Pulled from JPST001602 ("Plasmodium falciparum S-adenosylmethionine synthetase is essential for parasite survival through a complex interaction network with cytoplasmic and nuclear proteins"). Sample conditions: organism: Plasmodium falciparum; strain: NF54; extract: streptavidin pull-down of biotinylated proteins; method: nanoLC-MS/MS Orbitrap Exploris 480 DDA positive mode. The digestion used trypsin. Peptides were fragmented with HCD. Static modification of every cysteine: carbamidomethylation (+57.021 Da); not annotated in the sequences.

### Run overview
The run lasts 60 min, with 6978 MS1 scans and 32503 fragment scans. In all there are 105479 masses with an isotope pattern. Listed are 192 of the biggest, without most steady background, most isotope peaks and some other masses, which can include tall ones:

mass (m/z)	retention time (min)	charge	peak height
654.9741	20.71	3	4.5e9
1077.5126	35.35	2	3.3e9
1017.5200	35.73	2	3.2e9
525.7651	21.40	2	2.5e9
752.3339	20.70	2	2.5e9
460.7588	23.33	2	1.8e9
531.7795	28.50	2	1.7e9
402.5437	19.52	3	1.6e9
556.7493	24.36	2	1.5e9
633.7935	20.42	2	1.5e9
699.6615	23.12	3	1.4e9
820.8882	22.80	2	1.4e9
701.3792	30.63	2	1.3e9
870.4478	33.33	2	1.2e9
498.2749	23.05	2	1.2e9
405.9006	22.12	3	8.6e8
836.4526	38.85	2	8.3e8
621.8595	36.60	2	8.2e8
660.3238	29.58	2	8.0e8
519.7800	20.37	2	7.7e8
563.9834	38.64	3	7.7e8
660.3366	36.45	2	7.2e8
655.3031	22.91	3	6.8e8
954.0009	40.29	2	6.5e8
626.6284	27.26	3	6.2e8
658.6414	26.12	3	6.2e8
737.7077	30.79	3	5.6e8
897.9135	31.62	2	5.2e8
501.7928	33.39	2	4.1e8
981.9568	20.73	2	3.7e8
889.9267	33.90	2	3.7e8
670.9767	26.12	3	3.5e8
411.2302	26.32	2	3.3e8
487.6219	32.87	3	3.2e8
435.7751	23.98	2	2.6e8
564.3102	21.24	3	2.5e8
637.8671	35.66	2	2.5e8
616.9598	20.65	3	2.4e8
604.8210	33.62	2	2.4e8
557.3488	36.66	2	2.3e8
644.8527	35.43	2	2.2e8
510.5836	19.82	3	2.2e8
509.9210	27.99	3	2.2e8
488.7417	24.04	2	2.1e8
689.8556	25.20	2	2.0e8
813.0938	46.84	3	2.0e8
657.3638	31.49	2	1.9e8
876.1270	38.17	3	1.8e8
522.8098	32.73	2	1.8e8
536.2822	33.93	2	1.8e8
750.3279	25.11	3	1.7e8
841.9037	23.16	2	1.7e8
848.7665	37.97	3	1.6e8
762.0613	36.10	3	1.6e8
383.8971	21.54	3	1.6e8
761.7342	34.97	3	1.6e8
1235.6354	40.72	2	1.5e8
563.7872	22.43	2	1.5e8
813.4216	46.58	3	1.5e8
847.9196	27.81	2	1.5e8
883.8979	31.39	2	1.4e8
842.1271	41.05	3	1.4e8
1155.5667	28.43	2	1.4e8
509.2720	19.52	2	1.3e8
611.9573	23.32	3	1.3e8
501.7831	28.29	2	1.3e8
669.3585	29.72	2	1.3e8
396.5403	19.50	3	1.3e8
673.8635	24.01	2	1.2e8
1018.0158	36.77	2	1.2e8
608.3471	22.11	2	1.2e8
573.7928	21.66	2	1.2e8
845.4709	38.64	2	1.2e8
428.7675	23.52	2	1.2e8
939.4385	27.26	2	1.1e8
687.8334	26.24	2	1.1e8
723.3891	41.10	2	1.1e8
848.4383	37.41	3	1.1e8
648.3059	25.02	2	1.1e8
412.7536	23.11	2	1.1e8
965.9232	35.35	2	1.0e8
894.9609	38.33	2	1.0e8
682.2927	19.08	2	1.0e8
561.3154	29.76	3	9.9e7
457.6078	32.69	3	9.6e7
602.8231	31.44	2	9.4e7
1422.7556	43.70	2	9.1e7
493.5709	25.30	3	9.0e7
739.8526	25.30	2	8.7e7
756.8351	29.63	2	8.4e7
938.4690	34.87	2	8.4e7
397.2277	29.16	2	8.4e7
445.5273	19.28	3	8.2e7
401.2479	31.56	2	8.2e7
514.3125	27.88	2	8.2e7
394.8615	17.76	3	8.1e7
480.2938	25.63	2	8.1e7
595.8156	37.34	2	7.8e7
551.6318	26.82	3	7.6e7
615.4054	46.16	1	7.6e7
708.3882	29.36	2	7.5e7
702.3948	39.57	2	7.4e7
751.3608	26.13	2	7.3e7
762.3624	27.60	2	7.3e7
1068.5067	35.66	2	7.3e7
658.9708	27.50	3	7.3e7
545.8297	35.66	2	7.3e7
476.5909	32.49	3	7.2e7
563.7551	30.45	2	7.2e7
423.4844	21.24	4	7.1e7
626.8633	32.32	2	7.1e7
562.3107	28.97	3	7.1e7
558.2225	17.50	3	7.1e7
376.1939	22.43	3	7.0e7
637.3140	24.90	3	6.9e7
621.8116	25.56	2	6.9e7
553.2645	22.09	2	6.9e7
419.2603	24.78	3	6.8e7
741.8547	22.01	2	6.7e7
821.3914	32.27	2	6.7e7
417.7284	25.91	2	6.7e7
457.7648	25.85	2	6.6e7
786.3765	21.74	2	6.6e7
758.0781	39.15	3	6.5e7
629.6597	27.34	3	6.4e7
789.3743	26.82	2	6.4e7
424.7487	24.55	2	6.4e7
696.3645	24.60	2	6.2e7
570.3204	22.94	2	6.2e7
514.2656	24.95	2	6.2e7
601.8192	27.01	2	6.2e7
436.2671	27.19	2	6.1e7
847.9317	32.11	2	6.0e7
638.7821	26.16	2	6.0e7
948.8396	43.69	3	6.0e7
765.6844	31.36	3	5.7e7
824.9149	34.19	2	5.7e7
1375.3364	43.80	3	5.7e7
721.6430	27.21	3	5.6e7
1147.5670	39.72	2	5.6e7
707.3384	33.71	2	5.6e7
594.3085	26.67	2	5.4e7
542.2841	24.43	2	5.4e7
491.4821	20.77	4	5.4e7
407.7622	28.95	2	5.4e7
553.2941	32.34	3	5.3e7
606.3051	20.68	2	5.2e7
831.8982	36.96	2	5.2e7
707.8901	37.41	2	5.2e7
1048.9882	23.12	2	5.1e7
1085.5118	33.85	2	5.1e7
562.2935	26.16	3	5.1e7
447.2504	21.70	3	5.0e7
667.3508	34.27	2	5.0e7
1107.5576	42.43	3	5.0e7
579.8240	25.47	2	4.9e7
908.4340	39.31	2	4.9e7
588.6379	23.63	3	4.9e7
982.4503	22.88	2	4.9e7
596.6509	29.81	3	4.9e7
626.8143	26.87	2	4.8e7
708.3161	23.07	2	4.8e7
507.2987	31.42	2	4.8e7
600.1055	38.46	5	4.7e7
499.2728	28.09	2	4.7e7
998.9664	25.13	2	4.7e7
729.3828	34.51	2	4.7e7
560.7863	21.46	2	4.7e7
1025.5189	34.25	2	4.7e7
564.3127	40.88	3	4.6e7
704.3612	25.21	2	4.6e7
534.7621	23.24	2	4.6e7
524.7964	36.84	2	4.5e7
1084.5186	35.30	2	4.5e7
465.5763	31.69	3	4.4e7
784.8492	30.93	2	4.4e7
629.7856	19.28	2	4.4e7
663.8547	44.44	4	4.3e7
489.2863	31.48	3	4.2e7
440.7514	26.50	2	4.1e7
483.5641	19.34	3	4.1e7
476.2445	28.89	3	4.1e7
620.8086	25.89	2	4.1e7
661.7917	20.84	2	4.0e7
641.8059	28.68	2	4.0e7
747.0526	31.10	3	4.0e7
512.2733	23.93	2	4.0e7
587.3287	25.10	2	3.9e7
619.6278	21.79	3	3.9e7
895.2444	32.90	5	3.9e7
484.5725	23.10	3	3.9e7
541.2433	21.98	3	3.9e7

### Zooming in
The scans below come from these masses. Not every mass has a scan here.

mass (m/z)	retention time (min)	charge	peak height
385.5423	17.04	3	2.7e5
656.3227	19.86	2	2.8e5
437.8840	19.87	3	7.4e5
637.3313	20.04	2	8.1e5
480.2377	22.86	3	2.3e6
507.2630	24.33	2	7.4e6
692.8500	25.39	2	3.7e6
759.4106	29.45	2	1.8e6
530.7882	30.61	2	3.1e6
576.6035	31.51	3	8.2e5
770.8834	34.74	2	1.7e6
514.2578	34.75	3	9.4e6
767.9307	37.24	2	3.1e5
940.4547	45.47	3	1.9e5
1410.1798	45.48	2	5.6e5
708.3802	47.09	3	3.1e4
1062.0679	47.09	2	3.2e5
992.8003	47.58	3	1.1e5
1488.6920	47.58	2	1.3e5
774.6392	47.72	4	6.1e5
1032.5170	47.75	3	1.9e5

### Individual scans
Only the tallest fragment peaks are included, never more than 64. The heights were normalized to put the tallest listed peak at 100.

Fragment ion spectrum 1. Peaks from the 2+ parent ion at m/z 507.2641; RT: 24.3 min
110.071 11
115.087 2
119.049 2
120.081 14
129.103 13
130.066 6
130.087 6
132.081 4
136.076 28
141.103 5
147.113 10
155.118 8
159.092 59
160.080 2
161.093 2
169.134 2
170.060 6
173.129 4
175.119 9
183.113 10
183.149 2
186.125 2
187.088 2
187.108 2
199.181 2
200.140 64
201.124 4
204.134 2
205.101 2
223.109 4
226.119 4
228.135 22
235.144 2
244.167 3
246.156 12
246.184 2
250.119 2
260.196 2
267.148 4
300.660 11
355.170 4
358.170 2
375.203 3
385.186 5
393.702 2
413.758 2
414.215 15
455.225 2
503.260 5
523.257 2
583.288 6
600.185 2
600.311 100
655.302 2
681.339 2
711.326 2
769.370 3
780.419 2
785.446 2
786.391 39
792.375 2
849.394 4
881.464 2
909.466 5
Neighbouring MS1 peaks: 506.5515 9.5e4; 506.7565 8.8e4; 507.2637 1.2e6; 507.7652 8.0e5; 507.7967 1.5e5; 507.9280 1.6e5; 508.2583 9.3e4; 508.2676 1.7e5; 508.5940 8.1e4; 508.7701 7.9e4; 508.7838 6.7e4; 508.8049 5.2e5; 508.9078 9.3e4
Peak annotations: 175.119: y1, 246.156: y2, 375.203: y3, 503.260: y4, 600.311: y5, 300.660: y5²⁺, 786.391: y6, 393.702: y6²⁺, 228.135: b2, 414.215: b3, 358.170: y3-NH3, 583.288: y5-NH3, 769.370: y6-NH3, 385.186: y6-NH3²⁺, 881.464: y7-H2O, 200.140: a2, 226.119: int. PQ, 159.092: imm W
Best candidate: NLWPQEAR
Est. probability: 99%

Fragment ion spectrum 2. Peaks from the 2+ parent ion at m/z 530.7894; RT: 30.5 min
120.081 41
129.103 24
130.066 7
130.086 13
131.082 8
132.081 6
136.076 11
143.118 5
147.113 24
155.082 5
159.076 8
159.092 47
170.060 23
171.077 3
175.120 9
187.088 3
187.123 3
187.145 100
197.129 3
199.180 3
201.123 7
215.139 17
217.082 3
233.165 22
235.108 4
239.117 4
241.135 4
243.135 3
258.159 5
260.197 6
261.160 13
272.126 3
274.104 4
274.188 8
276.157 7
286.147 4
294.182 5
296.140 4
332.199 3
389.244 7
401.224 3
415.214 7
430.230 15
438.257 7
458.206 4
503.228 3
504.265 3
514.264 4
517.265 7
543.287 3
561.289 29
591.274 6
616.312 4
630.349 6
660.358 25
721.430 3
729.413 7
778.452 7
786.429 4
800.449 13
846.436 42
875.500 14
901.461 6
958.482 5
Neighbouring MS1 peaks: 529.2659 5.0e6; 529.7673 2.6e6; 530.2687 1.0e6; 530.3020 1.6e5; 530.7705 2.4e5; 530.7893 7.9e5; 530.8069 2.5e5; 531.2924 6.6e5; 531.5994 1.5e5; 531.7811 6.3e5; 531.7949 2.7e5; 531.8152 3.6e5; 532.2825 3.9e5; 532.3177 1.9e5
Peak annotations: 147.113: y1, 276.157: y2, 389.244: y3, 504.265: y4, 561.289: y5, 660.358: y6, 846.436: y7, 215.139: b2, 401.224: b3, 129.103: y1-H2O, 130.086: y1-NH3, 543.287: y5-H2O, 415.214: y7-NH3²⁺, 197.129: b2-H2O, 187.145: a2, 243.135: int. LE, 272.126: int. VGD, 458.206: int. WVGD, 159.092: imm W
Best candidate: TLWVGDLEK
Est. probability: 99%

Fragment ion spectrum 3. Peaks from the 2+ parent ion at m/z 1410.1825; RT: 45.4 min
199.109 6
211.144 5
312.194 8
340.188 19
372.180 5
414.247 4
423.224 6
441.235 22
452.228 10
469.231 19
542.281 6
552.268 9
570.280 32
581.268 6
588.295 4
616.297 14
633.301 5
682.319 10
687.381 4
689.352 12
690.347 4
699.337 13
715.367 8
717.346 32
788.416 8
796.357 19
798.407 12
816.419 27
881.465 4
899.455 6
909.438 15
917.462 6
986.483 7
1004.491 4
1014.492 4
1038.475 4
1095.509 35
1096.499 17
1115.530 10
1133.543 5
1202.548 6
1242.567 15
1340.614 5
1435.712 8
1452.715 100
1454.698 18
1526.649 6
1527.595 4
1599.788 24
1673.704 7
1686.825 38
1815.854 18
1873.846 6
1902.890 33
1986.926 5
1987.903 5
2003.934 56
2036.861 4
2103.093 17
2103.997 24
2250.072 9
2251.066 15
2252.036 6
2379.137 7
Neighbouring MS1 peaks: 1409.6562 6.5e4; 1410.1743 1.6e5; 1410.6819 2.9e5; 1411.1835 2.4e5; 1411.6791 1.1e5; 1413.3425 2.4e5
Peak annotations: 452.228: y3, 581.268: y4, 682.319: y5, 796.357: y6, 909.438: y7, 1038.475: y8, 1095.509: y9, 1242.567: y10, 1452.715: y12, 1599.788: y13, 1686.825: y14, 1815.854: y15, 1902.890: y16, 2003.934: y17, 2250.072: y19, 2379.137: y20, 199.109: b2, 312.194: b3, 441.235: b4, 570.280: b5, 717.346: b6, 816.419: b7, 917.462: b8, 1004.491: b9, 1133.543: b10, 1435.712: y12-NH3, 1986.926: y17-NH3, 423.224: b4-H2O, 552.268: b5-H2O, 699.337: b6-H2O, 798.407: b7-H2O, 899.455: b8-H2O, 986.483: b9-H2O, 1115.530: b10-H2O, 1202.548: b11-H2O, 542.281: a5, 689.352: a6, 788.416: a7, 211.144: int. PL, 340.188: int. PLE, 469.231: int. PLEE, 616.297: int. PLEEF, 715.367: int. PLEEFV, 2251.066: y19 M+1
Best candidate: TPLEEFVTSESFPLFGEINTENYR
Est. probability: 99%

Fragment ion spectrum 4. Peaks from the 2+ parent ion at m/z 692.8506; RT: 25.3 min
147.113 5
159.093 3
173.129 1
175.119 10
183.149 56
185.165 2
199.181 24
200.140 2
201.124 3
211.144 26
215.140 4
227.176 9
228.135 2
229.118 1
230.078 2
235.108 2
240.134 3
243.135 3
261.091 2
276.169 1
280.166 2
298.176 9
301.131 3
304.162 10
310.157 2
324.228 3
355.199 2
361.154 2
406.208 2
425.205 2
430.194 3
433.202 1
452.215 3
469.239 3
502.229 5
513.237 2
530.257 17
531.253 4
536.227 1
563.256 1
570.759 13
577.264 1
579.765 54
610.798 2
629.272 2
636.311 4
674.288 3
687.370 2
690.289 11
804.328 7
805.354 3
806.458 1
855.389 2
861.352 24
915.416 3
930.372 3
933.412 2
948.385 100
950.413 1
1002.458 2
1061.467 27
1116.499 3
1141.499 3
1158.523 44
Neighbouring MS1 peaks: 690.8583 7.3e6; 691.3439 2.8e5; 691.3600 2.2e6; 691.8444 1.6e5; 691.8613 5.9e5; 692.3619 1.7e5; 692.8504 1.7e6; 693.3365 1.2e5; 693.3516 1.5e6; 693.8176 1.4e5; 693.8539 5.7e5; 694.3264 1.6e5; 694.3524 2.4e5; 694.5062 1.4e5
Peak annotations: 175.119: y1, 304.162: y2, 433.202: y3, 530.257: y4, 690.289: y5, 804.328: y6, 861.352: y7, 948.385: y8, 1061.467: y9, 1158.523: y10, 579.765: y10²⁺, 636.311: y11²⁺, 227.176: b2, 324.228: b3, 930.372: y8-H2O, 1141.499: y10-NH3, 570.759: y10-H2O²⁺, 199.181: a2, 173.129: int. LS-CO, 183.149: int. LP-CO, 201.124: int. LS, 211.144: int. LP, 280.166: int. PLS-H2O, 298.176: int. PLS, 355.199: int. PLSG, 469.239: int. PLSGN, 629.272: int. PLSGNC
Best candidate: LLPLSGNCPEER
Est. probability: 99%

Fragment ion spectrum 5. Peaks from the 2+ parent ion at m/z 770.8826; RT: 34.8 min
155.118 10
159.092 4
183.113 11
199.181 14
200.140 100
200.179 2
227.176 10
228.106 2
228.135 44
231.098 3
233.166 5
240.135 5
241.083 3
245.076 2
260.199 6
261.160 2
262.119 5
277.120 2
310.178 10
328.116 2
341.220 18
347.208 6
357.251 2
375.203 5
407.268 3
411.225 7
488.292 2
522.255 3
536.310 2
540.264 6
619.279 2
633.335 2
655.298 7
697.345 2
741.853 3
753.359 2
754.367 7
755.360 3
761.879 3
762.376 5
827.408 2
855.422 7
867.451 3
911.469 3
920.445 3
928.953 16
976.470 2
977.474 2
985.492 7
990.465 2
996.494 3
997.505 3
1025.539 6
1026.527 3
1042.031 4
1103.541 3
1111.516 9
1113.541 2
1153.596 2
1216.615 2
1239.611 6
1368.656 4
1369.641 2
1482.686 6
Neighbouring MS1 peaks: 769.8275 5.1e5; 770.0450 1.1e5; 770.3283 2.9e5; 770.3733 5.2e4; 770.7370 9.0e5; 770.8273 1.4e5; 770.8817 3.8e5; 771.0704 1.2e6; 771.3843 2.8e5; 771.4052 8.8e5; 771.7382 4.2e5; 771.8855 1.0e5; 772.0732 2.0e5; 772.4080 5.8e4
Peak annotations: 260.199: y2, 407.268: y3, 536.310: y4, 1025.539: y8, 633.335: y10-NH3²⁺, 241.083: b2-H2O, 231.098: a2, 761.879: p-H2O²⁺, 762.376: p-NH3²⁺
Best candidate: EEEKNDLFEFLK
Est. probability: 90%
Probably mixed in: NIIIFGGINEKDEIVDETYK (3+), giving 228.135: b2, 310.178: y2, 341.220: b3, 411.225: y3, 655.298: y5, 754.367: y6, 867.451: y7, 996.494: y8, 1111.516: y9, 1239.611: y10, 1368.656: y11

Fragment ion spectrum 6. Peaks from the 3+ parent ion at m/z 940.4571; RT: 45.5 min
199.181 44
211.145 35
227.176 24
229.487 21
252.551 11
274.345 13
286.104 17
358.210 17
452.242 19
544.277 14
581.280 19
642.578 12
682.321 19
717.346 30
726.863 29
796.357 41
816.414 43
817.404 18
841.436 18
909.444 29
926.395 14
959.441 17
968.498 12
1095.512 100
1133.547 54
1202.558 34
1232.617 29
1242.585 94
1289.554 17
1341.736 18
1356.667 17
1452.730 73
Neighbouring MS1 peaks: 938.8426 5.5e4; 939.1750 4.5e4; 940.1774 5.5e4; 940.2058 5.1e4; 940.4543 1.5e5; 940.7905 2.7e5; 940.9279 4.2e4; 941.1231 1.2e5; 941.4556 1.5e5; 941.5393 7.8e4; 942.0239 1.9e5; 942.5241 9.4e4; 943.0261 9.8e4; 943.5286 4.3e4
Same neutral mass as scan 3, in a different charge state and at about the same time. Recurring here: that scan's b10, y4, y5, y6, y7, y9, y10 and y12.
Peak annotations: 581.280: y4, 682.321: y5, 796.357: y6, 909.444: y7, 1095.512: y9, 1242.585: y10, 1452.730: y12, 726.863: y12²⁺, 717.346: b6, 816.414: b7, 1133.547: b10, 1202.558: b11-H2O, 211.145: int. PL, 544.277: int. PLFGE
Best candidate: TPLEEFVTSESFPLFGEINTENYR
Est. probability: 90%

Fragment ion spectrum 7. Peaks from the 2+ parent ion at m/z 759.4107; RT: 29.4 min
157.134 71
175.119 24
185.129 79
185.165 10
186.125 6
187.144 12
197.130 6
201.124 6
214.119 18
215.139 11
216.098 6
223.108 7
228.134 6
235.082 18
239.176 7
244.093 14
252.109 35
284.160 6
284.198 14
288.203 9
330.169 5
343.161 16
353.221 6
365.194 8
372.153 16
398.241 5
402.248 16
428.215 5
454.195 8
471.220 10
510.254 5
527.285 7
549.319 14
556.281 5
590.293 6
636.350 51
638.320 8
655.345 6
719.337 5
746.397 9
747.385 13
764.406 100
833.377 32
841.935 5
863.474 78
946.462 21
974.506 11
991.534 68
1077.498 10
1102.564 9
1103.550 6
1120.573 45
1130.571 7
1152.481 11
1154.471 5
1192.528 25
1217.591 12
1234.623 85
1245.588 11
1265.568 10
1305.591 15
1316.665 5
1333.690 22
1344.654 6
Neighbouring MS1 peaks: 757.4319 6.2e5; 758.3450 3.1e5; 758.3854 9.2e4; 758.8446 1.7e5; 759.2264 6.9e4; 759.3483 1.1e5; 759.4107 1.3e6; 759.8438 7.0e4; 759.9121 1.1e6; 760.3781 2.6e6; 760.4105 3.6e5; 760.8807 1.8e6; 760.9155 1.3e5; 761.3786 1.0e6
Peak annotations: 175.119: y1, 288.203: y2, 402.248: y3, 549.319: y4, 636.350: y5, 764.406: y6, 863.474: y7, 991.534: y8, 1120.573: y9, 1234.623: y10, 1333.690: y11, 185.129: b2, 284.198: b3, 398.241: b4, 527.285: b5, 655.345: b6, 746.397: y6-H2O, 747.385: y6-NH3, 974.506: y8-NH3, 1102.564: y9-H2O, 1103.550: y9-NH3, 1217.591: y10-NH3, 1316.665: y11-NH3, 510.254: b5-NH3, 638.320: b6-NH3, 157.134: a2, 186.125: int. VN-CO, 214.119: int. VN, 216.098: int. QS, 228.134: int. QV, 244.093: int. NE, 343.161: int. VNE, 372.153: int. NEQ, 471.220: int. VNEQ
Best candidate: ALVNEQVQSFNLR
Est. probability: 99%

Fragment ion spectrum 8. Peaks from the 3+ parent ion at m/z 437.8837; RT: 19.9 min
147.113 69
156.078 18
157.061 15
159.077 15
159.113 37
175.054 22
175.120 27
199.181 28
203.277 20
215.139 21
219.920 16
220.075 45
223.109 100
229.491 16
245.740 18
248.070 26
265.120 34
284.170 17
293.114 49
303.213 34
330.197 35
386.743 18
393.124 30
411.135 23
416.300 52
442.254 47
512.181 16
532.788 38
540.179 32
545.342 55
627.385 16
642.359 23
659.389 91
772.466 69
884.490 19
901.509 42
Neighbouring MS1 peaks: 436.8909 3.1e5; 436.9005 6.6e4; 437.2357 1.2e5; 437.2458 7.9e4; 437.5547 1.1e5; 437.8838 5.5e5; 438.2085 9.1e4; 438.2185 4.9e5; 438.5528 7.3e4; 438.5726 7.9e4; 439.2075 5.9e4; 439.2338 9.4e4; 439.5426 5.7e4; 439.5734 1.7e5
Peak annotations: 147.113: y1, 303.213: y2, 416.300: y3, 545.342: y4, 659.389: y5, 330.197: y5²⁺, 772.466: y6, 386.743: y6²⁺, 901.509: y7, 532.788: y8²⁺, 248.070: b2, 411.135: b3, 540.179: b4, 642.359: y5-NH3, 884.490: y7-NH3, 442.254: y7-H2O²⁺, 393.124: b3-H2O, 220.075: a2, 512.181: a4, 265.120: int. YE-CO, 293.114: int. YE
Best candidate: CSYELNEIRK
Est. probability: 99%

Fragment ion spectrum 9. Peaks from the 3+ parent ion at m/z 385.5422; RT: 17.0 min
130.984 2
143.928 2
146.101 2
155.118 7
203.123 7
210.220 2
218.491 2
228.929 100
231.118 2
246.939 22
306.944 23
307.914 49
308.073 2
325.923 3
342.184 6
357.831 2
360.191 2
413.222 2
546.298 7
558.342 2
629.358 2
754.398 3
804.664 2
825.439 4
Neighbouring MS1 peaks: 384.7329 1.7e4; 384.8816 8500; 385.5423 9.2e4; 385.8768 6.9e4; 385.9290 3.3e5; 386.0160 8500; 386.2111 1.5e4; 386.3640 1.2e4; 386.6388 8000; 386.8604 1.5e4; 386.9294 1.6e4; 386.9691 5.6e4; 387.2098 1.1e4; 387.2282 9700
Peak annotations: 546.298: y5, 342.184: y6²⁺, 754.398: y7, 825.439: y8, 413.222: y8²⁺, 231.118: b2, 203.123: a2
Best candidate: VMVAAHGNSLR
Est. probability: 90%

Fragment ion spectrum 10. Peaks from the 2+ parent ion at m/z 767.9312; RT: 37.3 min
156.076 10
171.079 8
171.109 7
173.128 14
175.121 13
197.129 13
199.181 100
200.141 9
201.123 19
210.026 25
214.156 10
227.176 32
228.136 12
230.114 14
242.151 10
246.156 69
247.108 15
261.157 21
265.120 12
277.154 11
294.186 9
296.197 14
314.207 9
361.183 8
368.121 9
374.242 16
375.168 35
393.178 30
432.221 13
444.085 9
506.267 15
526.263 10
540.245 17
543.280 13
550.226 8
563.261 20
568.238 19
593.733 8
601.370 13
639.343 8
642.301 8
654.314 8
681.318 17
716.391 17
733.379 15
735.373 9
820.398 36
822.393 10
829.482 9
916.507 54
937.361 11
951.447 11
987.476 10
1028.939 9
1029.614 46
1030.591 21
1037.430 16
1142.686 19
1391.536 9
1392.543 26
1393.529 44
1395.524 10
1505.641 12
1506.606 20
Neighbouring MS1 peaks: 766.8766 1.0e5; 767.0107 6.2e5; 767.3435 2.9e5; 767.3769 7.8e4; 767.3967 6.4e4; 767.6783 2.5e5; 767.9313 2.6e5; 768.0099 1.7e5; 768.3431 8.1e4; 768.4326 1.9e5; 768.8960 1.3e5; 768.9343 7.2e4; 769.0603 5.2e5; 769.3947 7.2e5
Peak annotations: 261.157: y2, 374.242: y3, 601.370: y5, 716.391: y6, 829.482: y7, 916.507: y8, 1029.614: y9, 1142.686: y10, 265.120: b2, 393.178: b3, 506.267: b4, 247.108: b2-H2O, 375.168: b3-H2O, 296.197: int. IIS-H2O, 314.207: int. IIS
Best candidate: YTQIISIDNILNK
Est. probability: 99%

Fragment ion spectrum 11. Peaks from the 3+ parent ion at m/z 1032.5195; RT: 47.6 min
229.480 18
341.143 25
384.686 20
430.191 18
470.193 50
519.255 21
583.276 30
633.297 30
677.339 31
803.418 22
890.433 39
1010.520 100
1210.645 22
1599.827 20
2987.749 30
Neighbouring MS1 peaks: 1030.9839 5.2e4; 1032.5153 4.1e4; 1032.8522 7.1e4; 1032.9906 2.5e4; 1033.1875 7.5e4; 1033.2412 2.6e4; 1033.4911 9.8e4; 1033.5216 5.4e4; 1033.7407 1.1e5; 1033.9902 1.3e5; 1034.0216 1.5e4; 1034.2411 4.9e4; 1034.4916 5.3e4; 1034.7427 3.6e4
Peak annotations: 677.339: y5, 1010.520: y8, 1210.645: y10, 1599.827: y13, 341.143: b3, 470.193: b4, 583.276: b5
Best candidate: DPQEIINNMVDNIEFLSIPHVYTTHR
Est. probability: 90%

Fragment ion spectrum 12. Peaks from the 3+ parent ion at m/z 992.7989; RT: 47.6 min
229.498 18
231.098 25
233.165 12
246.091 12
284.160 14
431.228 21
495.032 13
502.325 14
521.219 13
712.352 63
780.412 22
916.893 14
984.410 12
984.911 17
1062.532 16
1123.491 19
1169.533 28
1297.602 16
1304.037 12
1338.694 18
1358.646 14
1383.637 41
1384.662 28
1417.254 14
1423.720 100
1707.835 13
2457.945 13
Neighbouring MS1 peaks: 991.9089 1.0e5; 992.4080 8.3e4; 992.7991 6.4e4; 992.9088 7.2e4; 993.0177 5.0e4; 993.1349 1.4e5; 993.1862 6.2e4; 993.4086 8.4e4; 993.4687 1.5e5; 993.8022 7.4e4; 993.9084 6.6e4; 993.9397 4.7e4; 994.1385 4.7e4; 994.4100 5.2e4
Peak annotations: 502.325: y4, 780.412: y6, 1383.637: y11, 231.098: b2, 1123.491: b9
Best candidate: TELELYNEMIEDISENCIYDELIK
Est. probability: 60%

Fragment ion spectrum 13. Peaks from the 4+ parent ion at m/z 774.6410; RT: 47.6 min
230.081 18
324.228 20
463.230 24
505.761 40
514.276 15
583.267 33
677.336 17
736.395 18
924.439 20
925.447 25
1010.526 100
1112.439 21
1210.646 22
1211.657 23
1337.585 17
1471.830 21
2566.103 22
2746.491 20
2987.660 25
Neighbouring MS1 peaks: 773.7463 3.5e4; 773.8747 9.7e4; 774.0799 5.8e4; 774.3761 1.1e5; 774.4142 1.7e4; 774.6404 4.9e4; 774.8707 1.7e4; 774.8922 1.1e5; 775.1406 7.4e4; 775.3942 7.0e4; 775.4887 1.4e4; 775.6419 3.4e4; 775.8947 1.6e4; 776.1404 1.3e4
Same neutral mass as scan 11, in a different charge state and at about the same time. Recurring here: scan 11's b5, y5, y8 and y10.
Peak annotations: 514.276: y4, 677.336: y5, 1010.526: y8, 505.761: y8²⁺, 1210.646: y10, 583.267: b5, 924.439: b8, 1211.657: y10 M+1
Best candidate: DPQEIINNMVDNIEFLSIPHVYTTHR
Est. probability: 60%

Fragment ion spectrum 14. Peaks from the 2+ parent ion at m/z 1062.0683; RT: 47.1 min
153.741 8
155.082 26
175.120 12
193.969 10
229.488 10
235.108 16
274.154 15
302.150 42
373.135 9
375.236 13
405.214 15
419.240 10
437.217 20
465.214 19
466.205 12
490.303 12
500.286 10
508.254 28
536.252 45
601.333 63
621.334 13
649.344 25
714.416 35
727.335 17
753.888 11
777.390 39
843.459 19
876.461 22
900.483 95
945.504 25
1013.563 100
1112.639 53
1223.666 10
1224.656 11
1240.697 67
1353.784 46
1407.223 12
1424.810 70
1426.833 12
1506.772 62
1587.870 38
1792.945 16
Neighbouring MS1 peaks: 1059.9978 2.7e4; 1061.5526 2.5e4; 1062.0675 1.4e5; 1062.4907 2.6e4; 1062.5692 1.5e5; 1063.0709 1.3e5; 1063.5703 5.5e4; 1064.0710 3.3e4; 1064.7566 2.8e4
Peak annotations: 175.120: y1, 375.236: y3, 601.333: y5, 714.416: y6, 843.459: y7, 900.483: y8, 1013.563: y9, 1112.639: y10, 1240.697: y11, 1353.784: y12, 1424.810: y13, 1587.870: y14, 235.108: b2, 536.252: b5, 1223.666: b11, 508.254: a5, 155.082: int. PG, 302.150: int. PGF, 465.214: int. PGFY
Best candidate: YAPGFYALQVIGELPESIR
Est. probability: 99%

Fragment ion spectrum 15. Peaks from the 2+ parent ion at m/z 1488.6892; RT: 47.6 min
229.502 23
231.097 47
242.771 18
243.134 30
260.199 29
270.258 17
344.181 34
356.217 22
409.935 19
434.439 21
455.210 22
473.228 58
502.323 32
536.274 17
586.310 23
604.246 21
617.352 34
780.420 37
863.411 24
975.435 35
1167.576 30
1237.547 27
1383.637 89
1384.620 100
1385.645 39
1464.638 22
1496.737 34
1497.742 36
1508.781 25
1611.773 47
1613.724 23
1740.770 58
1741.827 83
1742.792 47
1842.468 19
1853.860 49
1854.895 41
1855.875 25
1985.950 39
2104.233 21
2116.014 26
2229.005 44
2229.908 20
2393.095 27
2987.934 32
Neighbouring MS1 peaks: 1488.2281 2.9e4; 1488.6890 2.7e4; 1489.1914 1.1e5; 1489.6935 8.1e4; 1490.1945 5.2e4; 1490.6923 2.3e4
Peak annotations: 260.199: y2, 502.323: y4, 617.352: y5, 780.420: y6, 1167.576: y9, 1383.637: y11, 1496.737: y12, 1611.773: y13, 1740.770: y14, 1853.860: y15, 231.097: b2, 344.181: b3, 473.228: b4, 586.310: b5, 863.411: b7, 455.210: b4-H2O, 975.435: b8-NH3, 243.134: int. EL, 356.217: int. LEL, 1497.742: y12 M+1
Best candidate: TELELYNEMIEDISENCIYDELIK
Est. probability: 99%

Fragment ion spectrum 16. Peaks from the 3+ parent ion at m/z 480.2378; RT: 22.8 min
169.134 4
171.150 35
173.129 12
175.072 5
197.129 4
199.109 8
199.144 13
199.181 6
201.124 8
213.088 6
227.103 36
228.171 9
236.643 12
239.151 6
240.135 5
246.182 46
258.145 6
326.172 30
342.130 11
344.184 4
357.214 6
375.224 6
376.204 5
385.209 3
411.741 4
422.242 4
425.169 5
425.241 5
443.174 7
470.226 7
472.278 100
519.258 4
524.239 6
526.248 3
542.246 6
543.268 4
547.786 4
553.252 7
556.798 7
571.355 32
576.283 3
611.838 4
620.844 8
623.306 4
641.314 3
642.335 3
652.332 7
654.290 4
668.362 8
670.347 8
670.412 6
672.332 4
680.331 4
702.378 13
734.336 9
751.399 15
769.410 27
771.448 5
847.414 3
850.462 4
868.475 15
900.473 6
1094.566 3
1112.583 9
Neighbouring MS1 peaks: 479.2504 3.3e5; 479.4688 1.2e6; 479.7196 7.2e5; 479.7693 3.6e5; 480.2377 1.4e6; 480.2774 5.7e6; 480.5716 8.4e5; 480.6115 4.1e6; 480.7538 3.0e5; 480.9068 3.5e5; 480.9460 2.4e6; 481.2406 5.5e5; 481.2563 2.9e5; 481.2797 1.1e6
Peak annotations: 422.242: y3, 672.332: y5, 519.258: y8²⁺, 576.283: y9²⁺, 175.072: b2, 654.290: b6, 258.145: y2-NH3
Best candidate: SSINHDISYFQK
Est. probability: 90%
Probably mixed in: VVKPDETVVPEVK (3+), giving 199.144: b2, 246.182: y2, 375.224: y3, 472.278: y4, 668.362: b6, 670.412: y6, 769.410: b7, 868.475: b8, 1112.583: y10

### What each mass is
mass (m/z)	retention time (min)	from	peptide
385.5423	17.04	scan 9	VMVAAHGNSLR
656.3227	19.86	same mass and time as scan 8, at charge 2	CSYELNEIRK
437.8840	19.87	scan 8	CSYELNEIRK
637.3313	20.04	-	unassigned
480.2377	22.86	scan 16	SSINHDISYFQK
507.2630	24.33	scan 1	NLWPQEAR
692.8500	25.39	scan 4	LLPLSGNCPEER
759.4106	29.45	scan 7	ALVNEQVQSFNLR
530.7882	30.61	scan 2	TLWVGDLEK
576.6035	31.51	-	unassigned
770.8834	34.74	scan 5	EEEKNDLFEFLK
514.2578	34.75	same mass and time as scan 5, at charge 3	EEEKNDLFEFLK
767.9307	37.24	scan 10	YTQIISIDNILNK
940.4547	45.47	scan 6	TPLEEFVTSESFPLFGEINTENYR
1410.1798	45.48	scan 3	TPLEEFVTSESFPLFGEINTENYR
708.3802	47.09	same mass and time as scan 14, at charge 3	YAPGFYALQVIGELPESIR
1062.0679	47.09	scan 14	YAPGFYALQVIGELPESIR
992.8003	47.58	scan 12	TELELYNEMIEDISENCIYDELIK (uncertain)
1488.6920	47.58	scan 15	TELELYNEMIEDISENCIYDELIK
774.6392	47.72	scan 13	DPQEIINNMVDNIEFLSIPHVYTTHR (uncertain)
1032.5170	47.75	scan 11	DPQEIINNMVDNIEFLSIPHVYTTHR